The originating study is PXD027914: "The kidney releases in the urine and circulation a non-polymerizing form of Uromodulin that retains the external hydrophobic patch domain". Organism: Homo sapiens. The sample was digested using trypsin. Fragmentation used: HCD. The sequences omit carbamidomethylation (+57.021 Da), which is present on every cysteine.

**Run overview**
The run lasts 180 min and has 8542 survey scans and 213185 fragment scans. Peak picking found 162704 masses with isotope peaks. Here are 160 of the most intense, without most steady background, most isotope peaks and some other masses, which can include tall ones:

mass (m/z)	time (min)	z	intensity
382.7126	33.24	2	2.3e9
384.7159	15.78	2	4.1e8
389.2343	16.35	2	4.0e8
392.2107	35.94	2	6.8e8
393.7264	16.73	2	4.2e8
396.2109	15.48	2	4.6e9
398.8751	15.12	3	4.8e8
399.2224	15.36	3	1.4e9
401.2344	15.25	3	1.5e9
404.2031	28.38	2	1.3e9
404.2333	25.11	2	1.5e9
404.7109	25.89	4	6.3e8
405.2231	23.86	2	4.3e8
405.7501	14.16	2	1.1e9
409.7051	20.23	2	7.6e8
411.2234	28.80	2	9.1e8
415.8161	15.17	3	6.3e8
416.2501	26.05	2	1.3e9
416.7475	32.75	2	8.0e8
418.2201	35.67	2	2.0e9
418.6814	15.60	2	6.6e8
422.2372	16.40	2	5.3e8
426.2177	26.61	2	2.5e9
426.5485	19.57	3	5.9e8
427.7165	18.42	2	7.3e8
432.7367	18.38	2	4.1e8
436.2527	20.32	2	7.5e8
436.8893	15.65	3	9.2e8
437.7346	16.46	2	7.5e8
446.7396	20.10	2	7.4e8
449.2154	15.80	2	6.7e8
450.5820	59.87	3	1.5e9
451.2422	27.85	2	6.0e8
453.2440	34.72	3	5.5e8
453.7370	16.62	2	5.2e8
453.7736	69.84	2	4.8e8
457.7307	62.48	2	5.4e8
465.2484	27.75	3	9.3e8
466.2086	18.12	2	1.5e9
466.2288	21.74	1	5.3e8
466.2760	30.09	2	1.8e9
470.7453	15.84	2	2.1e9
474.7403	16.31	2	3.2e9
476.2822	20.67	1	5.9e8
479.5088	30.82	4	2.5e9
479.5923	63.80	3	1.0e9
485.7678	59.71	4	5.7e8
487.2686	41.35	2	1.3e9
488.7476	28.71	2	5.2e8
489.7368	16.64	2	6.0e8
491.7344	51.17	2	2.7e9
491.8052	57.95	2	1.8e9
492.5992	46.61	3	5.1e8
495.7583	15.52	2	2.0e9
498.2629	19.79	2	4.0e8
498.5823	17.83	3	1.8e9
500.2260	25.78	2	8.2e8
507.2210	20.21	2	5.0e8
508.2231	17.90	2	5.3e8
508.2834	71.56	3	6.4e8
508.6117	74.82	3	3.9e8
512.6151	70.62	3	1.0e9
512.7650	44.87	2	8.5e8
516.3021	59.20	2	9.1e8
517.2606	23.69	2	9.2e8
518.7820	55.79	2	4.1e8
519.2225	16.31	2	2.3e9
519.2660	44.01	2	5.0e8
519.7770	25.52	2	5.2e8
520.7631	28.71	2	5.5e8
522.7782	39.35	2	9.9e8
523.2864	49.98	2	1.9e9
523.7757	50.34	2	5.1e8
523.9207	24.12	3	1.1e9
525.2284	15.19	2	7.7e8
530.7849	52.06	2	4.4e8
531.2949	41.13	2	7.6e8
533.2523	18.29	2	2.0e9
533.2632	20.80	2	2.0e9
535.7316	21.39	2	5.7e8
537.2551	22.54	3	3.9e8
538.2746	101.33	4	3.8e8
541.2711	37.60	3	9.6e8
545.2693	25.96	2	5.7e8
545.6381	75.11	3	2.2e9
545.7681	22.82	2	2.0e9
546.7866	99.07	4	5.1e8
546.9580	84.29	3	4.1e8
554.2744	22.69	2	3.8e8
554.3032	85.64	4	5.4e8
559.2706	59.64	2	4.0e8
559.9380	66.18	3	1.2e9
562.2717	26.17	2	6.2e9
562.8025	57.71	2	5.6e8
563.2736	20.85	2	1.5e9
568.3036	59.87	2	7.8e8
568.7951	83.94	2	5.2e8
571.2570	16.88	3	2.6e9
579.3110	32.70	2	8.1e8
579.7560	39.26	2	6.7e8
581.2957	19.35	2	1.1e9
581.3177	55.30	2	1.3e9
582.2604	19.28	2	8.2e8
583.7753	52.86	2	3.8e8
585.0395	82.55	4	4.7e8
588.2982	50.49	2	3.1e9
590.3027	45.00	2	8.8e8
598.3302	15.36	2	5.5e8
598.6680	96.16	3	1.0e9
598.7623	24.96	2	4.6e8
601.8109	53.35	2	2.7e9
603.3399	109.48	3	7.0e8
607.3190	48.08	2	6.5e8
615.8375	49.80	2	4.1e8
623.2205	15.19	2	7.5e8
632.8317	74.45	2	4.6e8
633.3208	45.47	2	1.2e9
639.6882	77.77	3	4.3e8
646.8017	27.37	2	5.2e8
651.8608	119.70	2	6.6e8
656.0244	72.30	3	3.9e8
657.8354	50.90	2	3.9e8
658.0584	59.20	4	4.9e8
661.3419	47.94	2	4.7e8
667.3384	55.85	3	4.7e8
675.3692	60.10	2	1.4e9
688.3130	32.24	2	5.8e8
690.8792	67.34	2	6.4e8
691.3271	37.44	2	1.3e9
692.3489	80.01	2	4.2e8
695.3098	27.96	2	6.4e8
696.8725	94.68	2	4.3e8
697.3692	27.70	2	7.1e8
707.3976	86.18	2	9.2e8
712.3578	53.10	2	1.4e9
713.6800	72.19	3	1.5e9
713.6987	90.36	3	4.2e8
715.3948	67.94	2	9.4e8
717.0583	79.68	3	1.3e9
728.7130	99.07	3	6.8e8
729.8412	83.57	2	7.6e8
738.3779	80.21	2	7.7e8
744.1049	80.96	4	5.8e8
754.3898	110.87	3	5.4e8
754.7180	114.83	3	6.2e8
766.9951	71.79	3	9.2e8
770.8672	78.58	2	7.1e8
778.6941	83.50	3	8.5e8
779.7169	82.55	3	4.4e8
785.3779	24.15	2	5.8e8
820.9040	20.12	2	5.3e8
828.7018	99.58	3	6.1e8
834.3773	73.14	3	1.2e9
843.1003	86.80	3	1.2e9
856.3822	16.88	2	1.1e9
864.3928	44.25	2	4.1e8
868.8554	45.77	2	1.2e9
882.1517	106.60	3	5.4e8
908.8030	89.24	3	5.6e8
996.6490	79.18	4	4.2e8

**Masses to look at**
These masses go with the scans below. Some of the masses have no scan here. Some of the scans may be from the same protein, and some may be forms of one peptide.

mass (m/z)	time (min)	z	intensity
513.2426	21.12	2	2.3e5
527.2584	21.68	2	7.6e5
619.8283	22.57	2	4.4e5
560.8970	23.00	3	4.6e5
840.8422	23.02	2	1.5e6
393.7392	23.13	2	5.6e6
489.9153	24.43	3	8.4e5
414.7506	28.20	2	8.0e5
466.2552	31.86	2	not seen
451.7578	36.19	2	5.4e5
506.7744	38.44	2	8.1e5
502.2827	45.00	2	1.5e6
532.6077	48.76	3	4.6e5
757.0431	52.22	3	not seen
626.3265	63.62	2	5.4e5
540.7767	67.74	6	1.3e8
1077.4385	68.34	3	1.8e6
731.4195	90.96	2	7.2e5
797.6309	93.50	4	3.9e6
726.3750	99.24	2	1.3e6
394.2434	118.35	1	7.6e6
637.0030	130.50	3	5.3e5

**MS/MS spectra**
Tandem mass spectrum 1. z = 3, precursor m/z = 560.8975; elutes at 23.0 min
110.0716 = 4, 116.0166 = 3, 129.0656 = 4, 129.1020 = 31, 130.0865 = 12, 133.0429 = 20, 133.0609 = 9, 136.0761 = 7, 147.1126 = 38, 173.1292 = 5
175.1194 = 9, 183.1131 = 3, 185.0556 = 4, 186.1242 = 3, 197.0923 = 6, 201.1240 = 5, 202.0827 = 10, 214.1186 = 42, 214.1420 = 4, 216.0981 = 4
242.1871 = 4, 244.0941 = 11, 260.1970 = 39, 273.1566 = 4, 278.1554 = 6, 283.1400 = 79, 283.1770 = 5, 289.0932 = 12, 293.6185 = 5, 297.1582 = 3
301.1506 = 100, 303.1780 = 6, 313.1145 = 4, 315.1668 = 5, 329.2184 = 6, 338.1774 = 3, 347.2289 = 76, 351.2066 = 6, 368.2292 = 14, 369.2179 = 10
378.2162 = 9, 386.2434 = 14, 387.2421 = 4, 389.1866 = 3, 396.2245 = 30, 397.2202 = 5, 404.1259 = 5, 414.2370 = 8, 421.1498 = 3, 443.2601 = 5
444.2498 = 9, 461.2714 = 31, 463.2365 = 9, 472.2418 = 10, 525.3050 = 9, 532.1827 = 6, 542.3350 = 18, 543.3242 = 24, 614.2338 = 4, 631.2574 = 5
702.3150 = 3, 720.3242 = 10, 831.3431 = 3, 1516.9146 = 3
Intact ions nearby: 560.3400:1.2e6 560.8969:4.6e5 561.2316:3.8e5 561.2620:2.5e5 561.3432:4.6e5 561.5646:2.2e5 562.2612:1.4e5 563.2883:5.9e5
Assignment: DQCQVDSQCPGQMK
Probability correct: 90%
From: WAP four-disulfide core domain protein 2 (WFDC2, Q14508)
Annotation: 147.1126 (y1), 278.1554 (y2), 463.2365 (y4), 720.3242 (y6), 244.0941 (b2), 404.1259 (b3), 532.1827 (b4), 631.2574 (b5), 129.1020 (y1-H2O), 130.0865 (y1-NH3), 389.1866 (y3-NH3), 831.3431 (y7-NH3), 614.2338 (b5-NH3), 216.0981 (a2), 133.0429 (immonium C(cam))

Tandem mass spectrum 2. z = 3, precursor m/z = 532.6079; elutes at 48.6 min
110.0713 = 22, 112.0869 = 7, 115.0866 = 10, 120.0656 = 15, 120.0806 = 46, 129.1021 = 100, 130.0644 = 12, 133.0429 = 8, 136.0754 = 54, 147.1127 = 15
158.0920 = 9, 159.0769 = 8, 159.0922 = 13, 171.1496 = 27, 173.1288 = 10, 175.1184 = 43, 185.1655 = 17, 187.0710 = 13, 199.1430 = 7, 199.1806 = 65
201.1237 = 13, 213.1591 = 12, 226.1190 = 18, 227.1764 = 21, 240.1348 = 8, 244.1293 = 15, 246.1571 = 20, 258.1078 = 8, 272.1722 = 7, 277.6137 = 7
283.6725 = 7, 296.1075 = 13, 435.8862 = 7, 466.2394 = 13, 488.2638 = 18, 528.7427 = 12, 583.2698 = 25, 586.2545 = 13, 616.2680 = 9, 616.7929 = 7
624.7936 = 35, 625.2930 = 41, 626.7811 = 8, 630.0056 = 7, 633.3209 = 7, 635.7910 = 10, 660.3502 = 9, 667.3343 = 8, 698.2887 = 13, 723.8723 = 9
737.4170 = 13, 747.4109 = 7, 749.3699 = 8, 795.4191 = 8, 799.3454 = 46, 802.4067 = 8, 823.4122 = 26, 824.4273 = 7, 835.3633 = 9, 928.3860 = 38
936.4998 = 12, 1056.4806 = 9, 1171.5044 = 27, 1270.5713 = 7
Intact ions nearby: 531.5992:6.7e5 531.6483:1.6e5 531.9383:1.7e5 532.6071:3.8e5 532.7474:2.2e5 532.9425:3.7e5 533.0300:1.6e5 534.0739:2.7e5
Assignment: LLVVDKETDNMYR
Probability correct: 99%
From: Na(+)/H(+) exchange regulatory cofactor NHE-RF3 (PDZK1, Q5T2W1) (or a close relative)
Annotation: 175.1184 (y1), 583.2698 (y4), 698.2887 (y5), 799.3454 (y6), 928.3860 (y7), 1056.4806 (y8), 528.7427 (y8^2+), 1171.5044 (y9), 586.2545 (y9^2+), 1270.5713 (y10), 635.7910 (y10^2+), 227.1764 (b2), 158.0920 (y1-NH3), 626.7811 (y10-H2O^2+), 199.1806 (a2), 112.0869 (immonium R-NH3), 136.0754 (immonium Y)

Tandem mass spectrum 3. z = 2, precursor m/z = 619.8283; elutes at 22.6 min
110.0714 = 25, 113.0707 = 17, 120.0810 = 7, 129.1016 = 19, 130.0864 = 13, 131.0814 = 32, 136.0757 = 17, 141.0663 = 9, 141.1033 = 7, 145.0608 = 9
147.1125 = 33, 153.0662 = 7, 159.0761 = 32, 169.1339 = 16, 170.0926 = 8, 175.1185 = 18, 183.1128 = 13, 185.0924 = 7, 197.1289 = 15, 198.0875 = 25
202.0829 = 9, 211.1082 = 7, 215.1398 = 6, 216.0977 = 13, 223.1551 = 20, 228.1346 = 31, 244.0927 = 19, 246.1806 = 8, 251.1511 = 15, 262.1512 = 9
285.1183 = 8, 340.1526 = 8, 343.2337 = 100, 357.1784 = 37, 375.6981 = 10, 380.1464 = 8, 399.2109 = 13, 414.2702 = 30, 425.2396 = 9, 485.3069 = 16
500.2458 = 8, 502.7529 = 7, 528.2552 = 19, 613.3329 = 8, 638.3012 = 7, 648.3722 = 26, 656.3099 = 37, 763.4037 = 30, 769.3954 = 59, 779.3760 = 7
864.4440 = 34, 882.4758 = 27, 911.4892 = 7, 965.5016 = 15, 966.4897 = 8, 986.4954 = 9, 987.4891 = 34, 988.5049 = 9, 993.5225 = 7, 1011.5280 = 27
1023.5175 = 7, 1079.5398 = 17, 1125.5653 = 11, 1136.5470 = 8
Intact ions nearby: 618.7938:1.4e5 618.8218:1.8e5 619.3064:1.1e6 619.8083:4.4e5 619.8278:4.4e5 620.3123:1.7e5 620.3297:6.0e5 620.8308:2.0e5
Assignment: LNELLQEHSR
Probability correct: 99%
From: Solute carrier family 12 member 1 (SLC12A1, Q13621)
Annotation: 175.1185 (y1), 262.1512 (y2), 399.2109 (y3), 528.2552 (y4), 656.3099 (y5), 769.3954 (y6), 882.4758 (y7), 1011.5280 (y8), 1125.5653 (y9), 228.1346 (b2), 357.1784 (b3), 638.3012 (y5-H2O), 993.5225 (y8-H2O), 211.1082 (b2-NH3), 340.1526 (b3-NH3), 110.0714 (immonium H)

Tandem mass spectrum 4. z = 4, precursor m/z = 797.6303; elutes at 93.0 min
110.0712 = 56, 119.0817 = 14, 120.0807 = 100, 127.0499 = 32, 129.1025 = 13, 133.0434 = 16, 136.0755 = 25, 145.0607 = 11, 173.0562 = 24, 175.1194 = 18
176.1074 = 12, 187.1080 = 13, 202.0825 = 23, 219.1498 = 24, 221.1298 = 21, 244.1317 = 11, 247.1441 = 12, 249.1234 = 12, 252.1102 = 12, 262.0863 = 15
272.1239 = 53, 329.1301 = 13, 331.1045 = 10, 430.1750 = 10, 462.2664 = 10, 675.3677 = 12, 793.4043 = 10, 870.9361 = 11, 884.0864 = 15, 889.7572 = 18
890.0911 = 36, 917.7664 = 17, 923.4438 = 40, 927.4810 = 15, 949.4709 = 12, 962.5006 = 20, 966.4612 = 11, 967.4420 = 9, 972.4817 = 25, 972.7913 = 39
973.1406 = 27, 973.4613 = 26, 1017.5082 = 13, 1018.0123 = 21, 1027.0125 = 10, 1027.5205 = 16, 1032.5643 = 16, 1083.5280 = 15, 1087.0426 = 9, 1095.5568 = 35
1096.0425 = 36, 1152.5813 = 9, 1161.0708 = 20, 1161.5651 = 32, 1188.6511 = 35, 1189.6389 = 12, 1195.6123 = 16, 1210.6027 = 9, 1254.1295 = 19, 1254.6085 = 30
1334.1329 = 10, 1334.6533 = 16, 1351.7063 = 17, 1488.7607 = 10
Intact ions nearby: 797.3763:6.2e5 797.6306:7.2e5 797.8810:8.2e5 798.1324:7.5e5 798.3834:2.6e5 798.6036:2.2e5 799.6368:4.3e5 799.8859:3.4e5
Assignment: GDVFTCSVMHEALHN[+0.9840]HYTQKSISRSPGK
Probability correct: 70%
Other candidates: GDVFTCSVMHEALHNHYTQ[+0.9840]KSISRSPGK [5%]
Localization is not certain.
Annotation, assuming the first: 1188.6511 (y11), 1351.7063 (y12), 1488.7607 (y13), 870.9361 (y15^2+), 927.4810 (y16^2+), 1027.5205 (y18^2+), 1096.0425 (y19^2+), 1161.5651 (y20^2+), 1254.6085 (y22^2+), 1334.6533 (y23^2+), 890.0911 (y23^3+), 972.7913 (y25^3+), 173.0562 (b2), 272.1239 (b3), 129.1025 (y1-H2O), 187.1080 (y2-NH3), 793.4043 (y14-H2O^2+), 1087.0426 (y19-H2O^2+), 1152.5813 (y20-H2O^2+), 145.0607 (a2), 244.1317 (a3), 219.1498 (VF-CO internal), 247.1441 (VF internal), 249.1234 (FT internal), 110.0712 (immonium H), 120.0807 (immonium F), 133.0434 (immonium C(cam)), 136.0755 (immonium Y)

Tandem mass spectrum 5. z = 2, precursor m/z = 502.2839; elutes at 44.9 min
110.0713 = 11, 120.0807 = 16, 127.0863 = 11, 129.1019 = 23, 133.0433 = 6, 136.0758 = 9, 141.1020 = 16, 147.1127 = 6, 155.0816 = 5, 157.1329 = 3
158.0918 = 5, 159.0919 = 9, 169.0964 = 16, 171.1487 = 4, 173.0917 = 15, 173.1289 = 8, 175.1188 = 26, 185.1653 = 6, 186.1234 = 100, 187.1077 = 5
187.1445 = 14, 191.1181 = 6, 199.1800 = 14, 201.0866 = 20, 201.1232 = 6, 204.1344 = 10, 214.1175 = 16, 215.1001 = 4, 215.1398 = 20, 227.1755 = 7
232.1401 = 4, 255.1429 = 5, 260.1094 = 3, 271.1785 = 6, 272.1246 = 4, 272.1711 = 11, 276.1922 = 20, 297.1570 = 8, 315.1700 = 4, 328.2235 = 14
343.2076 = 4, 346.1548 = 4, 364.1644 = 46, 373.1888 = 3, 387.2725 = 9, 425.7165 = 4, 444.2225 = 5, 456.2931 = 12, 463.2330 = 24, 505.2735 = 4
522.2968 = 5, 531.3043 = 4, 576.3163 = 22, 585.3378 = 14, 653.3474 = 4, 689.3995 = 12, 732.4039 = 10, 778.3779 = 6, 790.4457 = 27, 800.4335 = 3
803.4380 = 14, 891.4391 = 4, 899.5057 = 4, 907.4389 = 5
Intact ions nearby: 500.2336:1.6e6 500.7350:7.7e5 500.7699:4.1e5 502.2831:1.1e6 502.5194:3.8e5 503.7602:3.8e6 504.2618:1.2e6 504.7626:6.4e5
Assignment: NVTLLVCGK
Probability correct: 99%
From: Na(+)/H(+) exchange regulatory cofactor NHE-RF3 (PDZK1, Q5T2W1) (or a close relative)
Annotation: 147.1127 (y1), 204.1344 (y2), 364.1644 (y3), 463.2330 (y4), 576.3163 (y5), 689.3995 (y6), 790.4457 (y7), 214.1175 (b2), 315.1700 (b3), 800.4335 (b7), 129.1019 (y1-H2O), 187.1077 (y2-NH3), 346.1548 (y3-H2O), 297.1570 (b3-H2O), 186.1234 (a2), 328.2235 (TLL internal), 373.1888 (LVC internal), 133.0433 (immonium C(cam))

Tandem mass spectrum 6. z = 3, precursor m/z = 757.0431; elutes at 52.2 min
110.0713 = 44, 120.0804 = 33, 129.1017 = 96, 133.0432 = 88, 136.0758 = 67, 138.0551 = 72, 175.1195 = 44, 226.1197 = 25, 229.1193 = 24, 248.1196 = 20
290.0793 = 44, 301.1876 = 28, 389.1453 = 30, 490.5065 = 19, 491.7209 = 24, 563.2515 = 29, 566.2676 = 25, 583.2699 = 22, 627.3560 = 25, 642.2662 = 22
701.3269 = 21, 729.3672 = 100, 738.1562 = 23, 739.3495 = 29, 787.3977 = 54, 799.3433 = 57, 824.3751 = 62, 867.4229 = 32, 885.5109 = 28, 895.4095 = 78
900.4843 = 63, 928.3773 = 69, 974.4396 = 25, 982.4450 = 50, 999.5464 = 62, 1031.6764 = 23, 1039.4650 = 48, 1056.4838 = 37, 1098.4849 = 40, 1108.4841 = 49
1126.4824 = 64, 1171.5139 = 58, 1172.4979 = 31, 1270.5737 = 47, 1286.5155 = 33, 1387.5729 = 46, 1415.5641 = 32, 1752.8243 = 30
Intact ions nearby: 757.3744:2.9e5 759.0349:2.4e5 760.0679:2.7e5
Against scan 2, the neutral mass is about 673.31 Da heavier. The peaks in common include that scan's y1, y4, y6, y7, y8, y9 and y10. Shifted by that mass: scan 2's b2 to 900.4843 (b9 here).
Assignment: KGGDQTSLLVVDKETDNMYR
Probability correct: 90%
From: Na(+)/H(+) exchange regulatory cofactor NHE-RF3 (PDZK1, Q5T2W1) (or a close relative)
Annotation: 175.1195 (y1), 583.2699 (y4), 799.3433 (y6), 928.3773 (y7), 1056.4838 (y8), 1171.5139 (y9), 1270.5737 (y10), 787.3977 (b8), 900.4843 (b9), 999.5464 (b10), 1039.4650 (y8-NH3), 226.1197 (b3-NH3), 136.0758 (immonium Y)

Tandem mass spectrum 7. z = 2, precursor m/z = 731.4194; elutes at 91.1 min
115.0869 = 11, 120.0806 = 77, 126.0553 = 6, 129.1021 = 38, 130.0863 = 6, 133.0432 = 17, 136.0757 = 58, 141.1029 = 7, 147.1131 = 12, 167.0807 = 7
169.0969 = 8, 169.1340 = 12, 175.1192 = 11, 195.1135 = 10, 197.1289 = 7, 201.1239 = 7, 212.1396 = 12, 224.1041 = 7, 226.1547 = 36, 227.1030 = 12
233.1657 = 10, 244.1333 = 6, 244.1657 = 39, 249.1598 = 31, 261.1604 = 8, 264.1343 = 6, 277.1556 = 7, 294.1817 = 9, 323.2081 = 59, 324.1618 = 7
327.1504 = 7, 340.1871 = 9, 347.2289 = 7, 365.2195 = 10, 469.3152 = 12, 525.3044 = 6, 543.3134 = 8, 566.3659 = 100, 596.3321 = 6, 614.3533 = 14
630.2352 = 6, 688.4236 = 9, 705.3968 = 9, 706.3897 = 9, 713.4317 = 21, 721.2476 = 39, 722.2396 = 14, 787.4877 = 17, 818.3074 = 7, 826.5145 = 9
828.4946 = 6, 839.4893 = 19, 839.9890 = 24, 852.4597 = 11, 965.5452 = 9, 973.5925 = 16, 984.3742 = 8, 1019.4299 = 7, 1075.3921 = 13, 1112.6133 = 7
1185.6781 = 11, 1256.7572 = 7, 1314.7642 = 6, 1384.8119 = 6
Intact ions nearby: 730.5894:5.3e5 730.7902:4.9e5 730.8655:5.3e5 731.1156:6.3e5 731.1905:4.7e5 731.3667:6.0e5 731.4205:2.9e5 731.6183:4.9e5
Assignment: LYGGNAVVELVTVK
Probability correct: 70%
From: Renin receptor (ATP6AP2, O75787), if the peptide is right
Annotation: 147.1131 (y1), 347.2289 (y3), 688.4236 (y6), 787.4877 (y7), 1185.6781 (y12), 277.1556 (b2), 129.1021 (y1-H2O), 130.0863 (y1-NH3), 249.1598 (a2), 136.0757 (immonium Y)

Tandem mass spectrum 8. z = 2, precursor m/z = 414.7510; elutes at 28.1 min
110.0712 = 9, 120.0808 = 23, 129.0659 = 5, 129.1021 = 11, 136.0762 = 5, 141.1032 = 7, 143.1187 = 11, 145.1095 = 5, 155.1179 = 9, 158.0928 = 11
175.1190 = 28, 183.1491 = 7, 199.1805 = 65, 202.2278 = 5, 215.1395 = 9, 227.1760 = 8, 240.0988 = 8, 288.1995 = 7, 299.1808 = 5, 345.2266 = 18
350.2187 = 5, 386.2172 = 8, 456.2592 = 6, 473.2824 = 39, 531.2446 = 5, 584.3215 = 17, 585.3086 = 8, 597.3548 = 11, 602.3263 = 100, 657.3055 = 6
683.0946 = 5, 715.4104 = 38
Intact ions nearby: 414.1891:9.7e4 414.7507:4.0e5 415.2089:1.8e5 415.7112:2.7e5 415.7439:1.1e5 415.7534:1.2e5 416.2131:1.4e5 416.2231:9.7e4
Assignment: LLEQGLR
Probability correct: 98%
From: Fatty acid synthase (FASN, P49327) (or a close relative)
Annotation: 175.1190 (y1), 288.1995 (y2), 345.2266 (y3), 473.2824 (y4), 602.3263 (y5), 715.4104 (y6), 227.1760 (b2), 158.0928 (y1-NH3), 456.2592 (y4-NH3), 584.3215 (y5-H2O), 199.1805 (a2)

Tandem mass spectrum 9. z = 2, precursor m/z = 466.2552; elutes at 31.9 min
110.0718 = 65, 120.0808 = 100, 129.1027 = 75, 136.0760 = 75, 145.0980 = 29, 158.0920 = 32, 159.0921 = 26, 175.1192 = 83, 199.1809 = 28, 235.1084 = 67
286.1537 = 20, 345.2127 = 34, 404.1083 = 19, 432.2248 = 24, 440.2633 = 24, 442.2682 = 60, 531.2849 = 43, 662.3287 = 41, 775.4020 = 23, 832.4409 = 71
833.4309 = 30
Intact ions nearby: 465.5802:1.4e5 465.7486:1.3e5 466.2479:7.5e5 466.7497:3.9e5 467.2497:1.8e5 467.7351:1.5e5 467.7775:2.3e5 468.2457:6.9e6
Assignment: VGLMVQER
Probability correct: 99%
From: Alpha-aminoadipic semialdehyde dehydrogenase (ALDH7A1, P49419)
Annotation: 175.1192 (y1), 432.2248 (y3), 531.2849 (y4), 662.3287 (y5), 775.4020 (y6), 832.4409 (y7), 158.0920 (y1-NH3), 286.1537 (y2-H2O), 129.1027 (a2)

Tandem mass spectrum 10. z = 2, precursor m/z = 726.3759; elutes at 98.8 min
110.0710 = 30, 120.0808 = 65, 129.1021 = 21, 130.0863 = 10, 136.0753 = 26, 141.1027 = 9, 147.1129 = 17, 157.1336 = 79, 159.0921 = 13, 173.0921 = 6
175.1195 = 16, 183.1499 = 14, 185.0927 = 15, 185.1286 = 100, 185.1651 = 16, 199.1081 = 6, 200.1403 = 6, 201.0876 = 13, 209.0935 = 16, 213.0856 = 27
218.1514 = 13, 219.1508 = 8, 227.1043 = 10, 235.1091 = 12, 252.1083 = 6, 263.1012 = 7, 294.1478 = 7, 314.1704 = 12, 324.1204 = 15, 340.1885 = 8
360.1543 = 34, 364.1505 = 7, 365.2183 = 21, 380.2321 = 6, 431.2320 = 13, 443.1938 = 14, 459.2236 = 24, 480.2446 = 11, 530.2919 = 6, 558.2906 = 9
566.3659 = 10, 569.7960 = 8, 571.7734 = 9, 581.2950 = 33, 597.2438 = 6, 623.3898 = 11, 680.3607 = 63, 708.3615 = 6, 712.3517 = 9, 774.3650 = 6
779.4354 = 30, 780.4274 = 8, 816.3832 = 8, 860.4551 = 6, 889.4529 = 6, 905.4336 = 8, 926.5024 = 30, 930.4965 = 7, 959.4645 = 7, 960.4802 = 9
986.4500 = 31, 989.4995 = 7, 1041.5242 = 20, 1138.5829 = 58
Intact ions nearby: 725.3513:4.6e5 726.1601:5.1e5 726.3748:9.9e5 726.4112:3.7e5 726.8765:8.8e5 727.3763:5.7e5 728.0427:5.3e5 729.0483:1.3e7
Assignment: LAEPDFVVTDFAK
Probability correct: 99%
From: Ubiquitin-like modifier-activating enzyme 1 (UBA1, P22314)
Annotation: 147.1129 (y1), 218.1514 (y2), 365.2183 (y3), 480.2446 (y4), 581.2950 (y5), 680.3607 (y6), 779.4354 (y7), 926.5024 (y8), 1041.5242 (y9), 1138.5829 (y10), 569.7960 (y10^2+), 185.1286 (b2), 314.1704 (b3), 129.1021 (y1-H2O), 130.0863 (y1-NH3), 200.1403 (y2-H2O), 157.1336 (a2), 173.0921 (AE-CO internal), 185.0927 (PD-CO internal), 199.1081 (EP-CO internal), 201.0876 (AE internal), 209.0935 (EP-H2O internal), 213.0856 (PD internal), 227.1043 (EP internal), 235.1091 (DF-CO internal), 263.1012 (DF internal), 360.1543 (PDF internal), 364.1505 (TDF internal), 459.2236 (PDFV internal), 558.2906 (PDFVV internal), 120.0808 (immonium F)

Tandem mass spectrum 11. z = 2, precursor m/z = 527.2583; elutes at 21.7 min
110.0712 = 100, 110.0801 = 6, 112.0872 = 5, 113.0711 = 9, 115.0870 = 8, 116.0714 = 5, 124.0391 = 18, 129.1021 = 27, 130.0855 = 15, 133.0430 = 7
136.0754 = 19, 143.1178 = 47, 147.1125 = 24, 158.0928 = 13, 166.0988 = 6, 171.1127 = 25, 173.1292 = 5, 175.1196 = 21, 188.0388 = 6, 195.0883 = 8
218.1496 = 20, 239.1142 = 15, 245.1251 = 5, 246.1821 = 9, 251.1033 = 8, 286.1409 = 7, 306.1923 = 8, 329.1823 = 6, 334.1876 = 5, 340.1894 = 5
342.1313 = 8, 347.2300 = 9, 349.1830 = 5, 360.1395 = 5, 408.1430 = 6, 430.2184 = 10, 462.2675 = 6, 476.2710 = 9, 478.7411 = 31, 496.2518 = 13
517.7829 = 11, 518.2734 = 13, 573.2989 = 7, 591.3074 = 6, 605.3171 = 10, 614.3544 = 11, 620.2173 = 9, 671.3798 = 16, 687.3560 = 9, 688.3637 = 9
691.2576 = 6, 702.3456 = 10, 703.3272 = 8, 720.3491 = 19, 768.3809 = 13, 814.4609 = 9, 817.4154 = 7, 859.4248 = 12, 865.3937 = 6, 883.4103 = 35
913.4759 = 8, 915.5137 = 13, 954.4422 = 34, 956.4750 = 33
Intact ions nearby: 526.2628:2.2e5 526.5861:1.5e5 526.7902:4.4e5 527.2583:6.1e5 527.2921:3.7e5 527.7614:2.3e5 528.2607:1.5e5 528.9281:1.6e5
Assignment: VADYEETVK
Probability correct: 99%
From: Alpha-aminoadipic semialdehyde dehydrogenase (ALDH7A1, P49419)
Annotation: 147.1125 (y1), 246.1821 (y2), 347.2300 (y3), 476.2710 (y4), 605.3171 (y5), 768.3809 (y6), 883.4103 (y7), 954.4422 (y8), 171.1127 (b2), 286.1409 (b3), 129.1021 (y1-H2O), 130.0855 (y1-NH3), 865.3937 (y7-H2O), 143.1178 (a2), 342.1313 (EET-H2O internal), 360.1395 (EET internal), 408.1430 (DYE internal), 136.0754 (immonium Y)

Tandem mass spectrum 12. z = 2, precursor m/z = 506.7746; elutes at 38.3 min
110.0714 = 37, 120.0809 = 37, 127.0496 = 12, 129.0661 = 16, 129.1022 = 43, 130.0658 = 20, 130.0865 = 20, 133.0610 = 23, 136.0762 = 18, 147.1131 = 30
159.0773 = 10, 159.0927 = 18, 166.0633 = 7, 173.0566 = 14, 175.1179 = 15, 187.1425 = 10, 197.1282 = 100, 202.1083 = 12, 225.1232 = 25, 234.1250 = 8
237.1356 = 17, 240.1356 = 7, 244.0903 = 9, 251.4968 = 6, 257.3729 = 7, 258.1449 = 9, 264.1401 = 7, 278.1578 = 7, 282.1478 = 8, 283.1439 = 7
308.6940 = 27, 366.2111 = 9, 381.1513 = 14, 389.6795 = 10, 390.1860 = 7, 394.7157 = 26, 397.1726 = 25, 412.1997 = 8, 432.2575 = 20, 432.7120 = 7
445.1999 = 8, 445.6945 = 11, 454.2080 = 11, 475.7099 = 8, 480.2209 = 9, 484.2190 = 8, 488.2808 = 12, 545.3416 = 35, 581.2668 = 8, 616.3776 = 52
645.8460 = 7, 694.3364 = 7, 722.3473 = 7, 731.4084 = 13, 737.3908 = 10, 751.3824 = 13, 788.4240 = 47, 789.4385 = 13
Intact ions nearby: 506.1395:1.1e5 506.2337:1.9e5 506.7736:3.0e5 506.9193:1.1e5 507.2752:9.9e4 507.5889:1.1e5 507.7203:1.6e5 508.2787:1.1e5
Assignment: [-17.0265]-QIGDALREK
Probability correct: 99%
From: Alpha-aminoadipic semialdehyde dehydrogenase (ALDH7A1, P49419)
Annotation: 147.1131 (y1), 432.2575 (y3), 545.3416 (y4), 616.3776 (y5), 308.6940 (y5^2+), 731.4084 (y6), 366.2111 (y6^2+), 788.4240 (y7), 394.7157 (y7^2+), 225.1232 (b2), 282.1478 (b3), 397.1726 (b4), 737.3908 (b7), 129.1022 (y1-H2O), 130.0865 (y1-NH3), 258.1449 (y2-H2O), 197.1282 (a2), 173.0566 (GD internal)

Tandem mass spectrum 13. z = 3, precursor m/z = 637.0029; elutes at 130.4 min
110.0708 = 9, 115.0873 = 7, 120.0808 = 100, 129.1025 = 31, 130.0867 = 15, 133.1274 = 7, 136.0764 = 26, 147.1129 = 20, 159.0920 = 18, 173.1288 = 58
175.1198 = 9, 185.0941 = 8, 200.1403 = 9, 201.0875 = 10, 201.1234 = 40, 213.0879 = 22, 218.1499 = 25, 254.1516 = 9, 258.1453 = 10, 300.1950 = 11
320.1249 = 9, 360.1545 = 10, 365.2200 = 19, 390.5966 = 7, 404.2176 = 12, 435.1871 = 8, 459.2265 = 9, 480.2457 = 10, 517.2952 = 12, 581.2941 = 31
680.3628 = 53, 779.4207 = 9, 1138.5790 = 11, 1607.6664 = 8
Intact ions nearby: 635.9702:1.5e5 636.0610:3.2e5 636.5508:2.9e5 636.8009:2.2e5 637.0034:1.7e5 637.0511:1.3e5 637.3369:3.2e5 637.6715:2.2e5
Compared with scan 10, this peptide measures about 457.25 Da heavier. Shared peaks include that scan's y1, y2, y3, y4, y5, y6 and y10.
Assignment: SLVASLAEPDFVVTDFAK
Probability correct: 99%
From: Ubiquitin-like modifier-activating enzyme 1 (UBA1, P22314)
Annotation: 147.1129 (y1), 218.1499 (y2), 365.2200 (y3), 480.2457 (y4), 581.2941 (y5), 680.3628 (y6), 1138.5790 (y10), 201.1234 (b2), 300.1950 (b3), 129.1025 (y1-H2O), 130.0867 (y1-NH3), 200.1403 (y2-H2O), 173.1288 (a2), 185.0941 (PD-CO internal), 201.0875 (AE internal), 213.0879 (PD internal), 258.1453 (VAS internal), 360.1545 (PDF internal), 435.1871 (TDFA internal), 459.2265 (PDFV internal), 120.0808 (immonium F)

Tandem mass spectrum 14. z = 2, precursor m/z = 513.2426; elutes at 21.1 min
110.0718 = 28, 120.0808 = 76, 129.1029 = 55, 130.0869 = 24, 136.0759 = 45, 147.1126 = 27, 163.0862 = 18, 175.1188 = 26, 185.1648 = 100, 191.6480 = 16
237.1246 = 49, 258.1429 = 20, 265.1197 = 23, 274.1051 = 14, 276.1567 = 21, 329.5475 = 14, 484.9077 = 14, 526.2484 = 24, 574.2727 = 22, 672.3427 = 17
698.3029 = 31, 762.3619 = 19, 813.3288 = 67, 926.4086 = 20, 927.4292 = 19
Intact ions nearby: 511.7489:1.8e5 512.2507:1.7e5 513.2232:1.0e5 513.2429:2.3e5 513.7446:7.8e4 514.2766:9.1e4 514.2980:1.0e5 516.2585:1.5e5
Assignment: VLDGDSYEK
Probability correct: 99%
From: Na(+)/H(+) exchange regulatory cofactor NHE-RF3 (PDZK1, Q5T2W1)
Annotation: 147.1126 (y1), 276.1567 (y2), 526.2484 (y4), 698.3029 (y6), 813.3288 (y7), 926.4086 (y8), 129.1029 (y1-H2O), 130.0869 (y1-NH3), 258.1429 (y2-H2O), 185.1648 (a2), 136.0759 (immonium Y)

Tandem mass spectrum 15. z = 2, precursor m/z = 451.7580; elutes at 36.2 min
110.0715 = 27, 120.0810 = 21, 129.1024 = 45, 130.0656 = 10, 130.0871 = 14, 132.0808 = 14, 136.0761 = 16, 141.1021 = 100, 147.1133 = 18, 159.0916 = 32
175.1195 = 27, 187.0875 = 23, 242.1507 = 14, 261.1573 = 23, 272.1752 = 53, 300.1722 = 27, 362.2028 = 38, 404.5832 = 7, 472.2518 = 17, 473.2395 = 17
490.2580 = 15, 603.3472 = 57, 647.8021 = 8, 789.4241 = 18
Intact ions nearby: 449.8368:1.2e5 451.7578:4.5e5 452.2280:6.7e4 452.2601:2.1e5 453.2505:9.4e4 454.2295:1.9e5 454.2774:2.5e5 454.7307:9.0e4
Assignment: LWLQTNK
Probability correct: 99%
From: F-actin-capping protein subunit beta (CAPZB, P47756)
Annotation: 147.1133 (y1), 261.1573 (y2), 362.2028 (y3), 490.2580 (y4), 603.3472 (y5), 789.4241 (y6), 300.1722 (b2), 129.1024 (y1-H2O), 130.0871 (y1-NH3), 472.2518 (y4-H2O), 473.2395 (y4-NH3), 272.1752 (a2), 242.1507 (LQ internal), 159.0916 (immonium W)

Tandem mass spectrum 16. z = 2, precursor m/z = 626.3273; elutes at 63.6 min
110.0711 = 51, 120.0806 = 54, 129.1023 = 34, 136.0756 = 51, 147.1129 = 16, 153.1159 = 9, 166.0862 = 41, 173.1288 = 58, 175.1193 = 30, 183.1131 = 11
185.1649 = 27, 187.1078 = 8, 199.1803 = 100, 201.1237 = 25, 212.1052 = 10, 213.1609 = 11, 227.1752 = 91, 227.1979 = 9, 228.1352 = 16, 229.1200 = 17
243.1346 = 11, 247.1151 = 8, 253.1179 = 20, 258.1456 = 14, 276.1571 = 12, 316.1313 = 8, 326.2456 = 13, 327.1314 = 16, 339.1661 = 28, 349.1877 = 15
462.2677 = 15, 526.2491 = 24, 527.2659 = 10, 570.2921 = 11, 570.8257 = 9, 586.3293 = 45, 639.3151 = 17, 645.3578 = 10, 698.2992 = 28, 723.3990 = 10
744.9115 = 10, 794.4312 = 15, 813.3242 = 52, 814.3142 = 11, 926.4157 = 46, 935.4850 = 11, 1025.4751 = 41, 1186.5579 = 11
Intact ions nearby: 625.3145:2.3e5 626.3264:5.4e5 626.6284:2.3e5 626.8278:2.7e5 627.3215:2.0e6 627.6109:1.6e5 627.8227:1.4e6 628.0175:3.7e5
Against scan 14, this peptide measures about 226.17 Da heavier. Recurring here: scan 14's y1, y2, y4, y6, y7 and y8.
Assignment: LLVLDGDSYEK
Probability correct: 99%
From: Na(+)/H(+) exchange regulatory cofactor NHE-RF3 (PDZK1, Q5T2W1)
Annotation: 147.1129 (y1), 276.1571 (y2), 526.2491 (y4), 698.2992 (y6), 813.3242 (y7), 926.4157 (y8), 1025.4751 (y9), 227.1752 (b2), 326.2456 (b3), 129.1023 (y1-H2O), 258.1456 (y2-H2O), 199.1803 (a2), 185.1649 (LV-CO internal), 201.1237 (LD-CO internal), 213.1609 (LV internal), 229.1200 (LD internal), 136.0756 (immonium Y)

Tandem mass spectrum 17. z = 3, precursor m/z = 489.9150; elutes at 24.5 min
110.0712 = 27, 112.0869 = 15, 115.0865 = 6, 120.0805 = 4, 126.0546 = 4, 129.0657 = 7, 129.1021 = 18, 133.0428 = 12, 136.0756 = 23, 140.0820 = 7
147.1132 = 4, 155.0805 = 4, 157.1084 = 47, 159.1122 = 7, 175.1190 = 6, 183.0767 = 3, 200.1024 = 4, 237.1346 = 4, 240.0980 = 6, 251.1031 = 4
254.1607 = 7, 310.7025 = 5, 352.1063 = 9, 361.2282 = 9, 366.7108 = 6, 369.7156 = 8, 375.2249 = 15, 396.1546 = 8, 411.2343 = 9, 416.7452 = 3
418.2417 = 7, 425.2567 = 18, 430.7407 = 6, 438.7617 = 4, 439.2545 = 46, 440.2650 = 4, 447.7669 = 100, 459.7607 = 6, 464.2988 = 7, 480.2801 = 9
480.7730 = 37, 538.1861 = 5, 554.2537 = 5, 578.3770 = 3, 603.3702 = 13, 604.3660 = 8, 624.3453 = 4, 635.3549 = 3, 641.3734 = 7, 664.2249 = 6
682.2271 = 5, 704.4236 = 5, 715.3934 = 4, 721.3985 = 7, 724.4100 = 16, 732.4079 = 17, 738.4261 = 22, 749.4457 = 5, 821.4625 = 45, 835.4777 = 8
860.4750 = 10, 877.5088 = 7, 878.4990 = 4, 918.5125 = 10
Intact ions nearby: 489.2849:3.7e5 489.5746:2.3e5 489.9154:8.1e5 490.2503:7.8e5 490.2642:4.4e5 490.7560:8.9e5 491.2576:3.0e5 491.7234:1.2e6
Assignment: QASVADYEETVKK
Probability correct: 90%
From: Alpha-aminoadipic semialdehyde dehydrogenase (ALDH7A1, P49419)
Annotation: 147.1132 (y1), 604.3660 (y5), 200.1024 (b2), 129.1021 (y1-H2O), 715.3934 (y6-H2O), 183.0767 (b2-NH3), 554.2537 (b6-H2O), 136.0756 (immonium Y)

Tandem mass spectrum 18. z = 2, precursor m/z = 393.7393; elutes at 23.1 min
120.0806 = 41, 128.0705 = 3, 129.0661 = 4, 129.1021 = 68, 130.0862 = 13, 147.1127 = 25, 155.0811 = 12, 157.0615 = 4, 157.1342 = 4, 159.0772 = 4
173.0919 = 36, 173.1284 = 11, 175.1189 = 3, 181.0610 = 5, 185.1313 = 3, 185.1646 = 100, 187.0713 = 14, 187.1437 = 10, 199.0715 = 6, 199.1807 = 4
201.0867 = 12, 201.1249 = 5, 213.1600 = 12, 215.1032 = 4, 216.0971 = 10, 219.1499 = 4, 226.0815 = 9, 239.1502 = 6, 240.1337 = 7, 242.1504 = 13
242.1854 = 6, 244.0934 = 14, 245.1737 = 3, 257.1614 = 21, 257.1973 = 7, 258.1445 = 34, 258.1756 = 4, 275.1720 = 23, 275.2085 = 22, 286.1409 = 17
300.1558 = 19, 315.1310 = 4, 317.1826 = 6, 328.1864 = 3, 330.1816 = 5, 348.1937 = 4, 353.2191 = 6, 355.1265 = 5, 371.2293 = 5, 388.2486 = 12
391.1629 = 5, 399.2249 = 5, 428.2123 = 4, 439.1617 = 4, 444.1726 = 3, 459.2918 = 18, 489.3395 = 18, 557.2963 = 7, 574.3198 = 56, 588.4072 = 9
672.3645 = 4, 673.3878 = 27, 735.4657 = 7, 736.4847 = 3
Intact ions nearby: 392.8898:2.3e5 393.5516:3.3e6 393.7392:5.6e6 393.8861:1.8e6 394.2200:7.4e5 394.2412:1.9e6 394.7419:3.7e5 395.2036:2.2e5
Assignment: LVDALQK
Probability correct: 99%
From: Renin receptor (ATP6AP2, O75787)
Annotation: 147.1127 (y1), 275.1720 (y2), 459.2918 (y4), 574.3198 (y5), 673.3878 (y6), 213.1600 (b2), 328.1864 (b3), 399.2249 (b4), 129.1021 (y1-H2O), 130.0862 (y1-NH3), 257.1614 (y2-H2O), 258.1445 (y2-NH3), 371.2293 (y3-NH3), 557.2963 (y5-NH3), 185.1646 (a2), 159.0772 (DA-CO internal), 187.0713 (DA internal), 215.1032 (VD internal), 242.1504 (LQ internal), 286.1409 (VDA internal), 300.1558 (DAL internal), 428.2123 (DALQ internal)

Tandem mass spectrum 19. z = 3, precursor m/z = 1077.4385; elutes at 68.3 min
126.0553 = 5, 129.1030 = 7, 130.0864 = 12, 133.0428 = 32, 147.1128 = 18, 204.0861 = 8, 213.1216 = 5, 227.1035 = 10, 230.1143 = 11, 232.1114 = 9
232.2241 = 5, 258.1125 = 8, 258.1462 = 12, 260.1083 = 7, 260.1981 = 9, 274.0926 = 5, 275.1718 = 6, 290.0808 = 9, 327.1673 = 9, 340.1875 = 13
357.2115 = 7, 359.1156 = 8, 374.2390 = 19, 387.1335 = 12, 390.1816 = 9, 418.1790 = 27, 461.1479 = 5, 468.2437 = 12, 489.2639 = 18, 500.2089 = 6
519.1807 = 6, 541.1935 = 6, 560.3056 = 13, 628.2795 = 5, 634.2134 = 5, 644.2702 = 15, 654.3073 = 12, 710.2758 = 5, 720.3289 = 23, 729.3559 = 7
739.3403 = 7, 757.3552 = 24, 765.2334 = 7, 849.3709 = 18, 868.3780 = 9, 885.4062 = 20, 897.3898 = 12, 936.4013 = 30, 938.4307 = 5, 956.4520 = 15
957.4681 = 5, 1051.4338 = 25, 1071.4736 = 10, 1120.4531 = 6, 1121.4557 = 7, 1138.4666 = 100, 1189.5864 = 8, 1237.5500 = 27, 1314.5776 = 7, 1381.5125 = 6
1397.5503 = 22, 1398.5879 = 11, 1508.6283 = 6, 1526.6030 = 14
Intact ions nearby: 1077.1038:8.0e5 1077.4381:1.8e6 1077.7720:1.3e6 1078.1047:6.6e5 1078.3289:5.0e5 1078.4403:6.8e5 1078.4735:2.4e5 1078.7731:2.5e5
Assignment: TGVCPELQADQ[+0.9840]NCTQECVSDSECADNLK selected as M+1
Probability correct: 65%
Other candidates: TGVCPELQADQNCTQ[+0.9840]ECVSDSECADNLK selected as M+1 [25%]
From: WAP four-disulfide core domain protein 2 (WFDC2, Q14508)
Annotation, assuming the first: 147.1128 (y1), 260.1981 (y2), 374.2390 (y3), 489.2639 (y4), 560.3056 (y5), 720.3289 (y6), 849.3709 (y7), 936.4013 (y8), 1051.4338 (y9), 1138.4666 (y10), 1237.5500 (y11), 1397.5503 (y12), 1526.6030 (y13), 258.1462 (b3), 418.1790 (b4), 644.2702 (b6), 757.3552 (b7), 885.4062 (b8), 956.4520 (b9), 1071.4736 (b10), 1314.5776 (b12), 129.1030 (y1-H2O), 130.0864 (y1-NH3), 357.2115 (y3-NH3), 1120.4531 (y10-H2O), 1121.4557 (y10-NH3), 1508.6283 (y13-H2O), 739.3403 (b7-H2O), 868.3780 (b8-NH3), 938.4307 (b9-H2O), 390.1816 (a4), 729.3559 (a7), 227.1035 (PE internal), 230.1143 (TQ internal), 232.1114 (VC-CO internal), 260.1083 (VC internal), 290.0808 (EC internal), 340.1875 (PEL internal), 387.1335 (CPE internal), 461.1479 (CADN internal), 468.2437 (PELQ internal), 654.3073 (PELQAD internal), 133.0428 (immonium C(cam))

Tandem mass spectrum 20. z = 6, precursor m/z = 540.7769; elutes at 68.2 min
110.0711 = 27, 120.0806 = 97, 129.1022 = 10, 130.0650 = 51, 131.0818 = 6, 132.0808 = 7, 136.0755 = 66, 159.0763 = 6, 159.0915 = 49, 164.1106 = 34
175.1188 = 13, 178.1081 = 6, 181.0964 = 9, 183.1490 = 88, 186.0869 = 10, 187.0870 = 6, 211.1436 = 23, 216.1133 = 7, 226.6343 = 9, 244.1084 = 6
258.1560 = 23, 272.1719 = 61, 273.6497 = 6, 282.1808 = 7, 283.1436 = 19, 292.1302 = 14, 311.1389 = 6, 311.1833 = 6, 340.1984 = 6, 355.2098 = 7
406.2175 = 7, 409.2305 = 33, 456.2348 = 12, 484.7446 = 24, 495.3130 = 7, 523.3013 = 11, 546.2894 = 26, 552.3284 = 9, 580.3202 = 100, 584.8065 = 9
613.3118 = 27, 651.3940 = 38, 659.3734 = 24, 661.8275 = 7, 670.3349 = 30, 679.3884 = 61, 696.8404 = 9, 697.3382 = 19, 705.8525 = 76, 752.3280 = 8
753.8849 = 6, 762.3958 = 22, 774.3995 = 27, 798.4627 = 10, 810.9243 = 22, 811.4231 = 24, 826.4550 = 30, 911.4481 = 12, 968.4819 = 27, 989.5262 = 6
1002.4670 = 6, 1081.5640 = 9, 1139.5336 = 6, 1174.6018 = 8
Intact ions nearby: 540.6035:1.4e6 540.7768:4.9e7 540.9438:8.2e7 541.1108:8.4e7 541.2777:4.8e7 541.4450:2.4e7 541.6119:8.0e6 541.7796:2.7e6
Assignment: no peptide assigned

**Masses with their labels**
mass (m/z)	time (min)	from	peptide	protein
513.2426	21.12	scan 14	VLDGDSYEK	PDZK1
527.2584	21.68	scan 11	VADYEETVK	ALDH7A1
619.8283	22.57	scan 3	LNELLQEHSR	SLC12A1
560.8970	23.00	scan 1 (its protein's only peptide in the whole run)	DQCQVDSQCPGQMK	WFDC2 (rests on one peptide)
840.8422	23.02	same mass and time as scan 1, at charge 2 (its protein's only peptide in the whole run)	DQCQVDSQCPGQMK	WFDC2 (rests on one peptide)
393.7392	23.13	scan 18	LVDALQK	ATP6AP2
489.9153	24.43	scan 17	QASVADYEETVKK	ALDH7A1
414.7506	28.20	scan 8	LLEQGLR	FASN (or a close relative)
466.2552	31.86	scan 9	VGLMVQER	ALDH7A1
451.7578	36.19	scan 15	LWLQTNK	CAPZB
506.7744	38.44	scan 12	[-17.0265]-QIGDALREK	ALDH7A1
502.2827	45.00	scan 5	NVTLLVCGK	PDZK1 (or a close relative)
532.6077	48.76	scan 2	LLVVDKETDNMYR	PDZK1 (or a close relative)
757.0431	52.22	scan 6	KGGDQTSLLVVDKETDNMYR	PDZK1 (or a close relative)
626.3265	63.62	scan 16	LLVLDGDSYEK	PDZK1
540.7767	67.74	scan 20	unknown	-
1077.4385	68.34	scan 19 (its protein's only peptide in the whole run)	TGVCPELQADQ[+0.9840]NCTQECVSDSECADNLK selected as M+1 (uncertain)	WFDC2 (rests on one peptide)
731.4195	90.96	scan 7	LYGGNAVVELVTVK (uncertain)	ATP6AP2, if the peptide is right
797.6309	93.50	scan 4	GDVFTCSVMHEALHN[+0.9840]HYTQKSISRSPGK (uncertain)	-
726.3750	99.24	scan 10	LAEPDFVVTDFAK	UBA1
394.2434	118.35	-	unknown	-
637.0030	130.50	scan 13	SLVASLAEPDFVVTDFAK	UBA1

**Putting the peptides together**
- Scans 1 and 19: 2 peptides of WAP four-disulfide core domain protein 2 (WFDC2, Q14508). These scans cover residues 33-60 and 95-108 of its 124 residues.
- Scans 2, 5, 6, 14 and 16: 5 peptides of Na(+)/H(+) exchange regulatory cofactor NHE-RF3 (PDZK1, Q5T2W1). These scans cover residues 84-94, 310-329 and 449-457 of its 519 residues. 3 of the peptides could also come from a close relative.
- Scans 9, 11, 12 and 17: 4 peptides of Alpha-aminoadipic semialdehyde dehydrogenase (ALDH7A1, P49419). These scans cover residues 82-94, 116-124 and 282-289 of its 539 residues.
- Scans 10 and 13: 2 peptides of Ubiquitin-like modifier-activating enzyme 1 (UBA1, P22314). These scans cover residues 305-322 of its 1058 residues.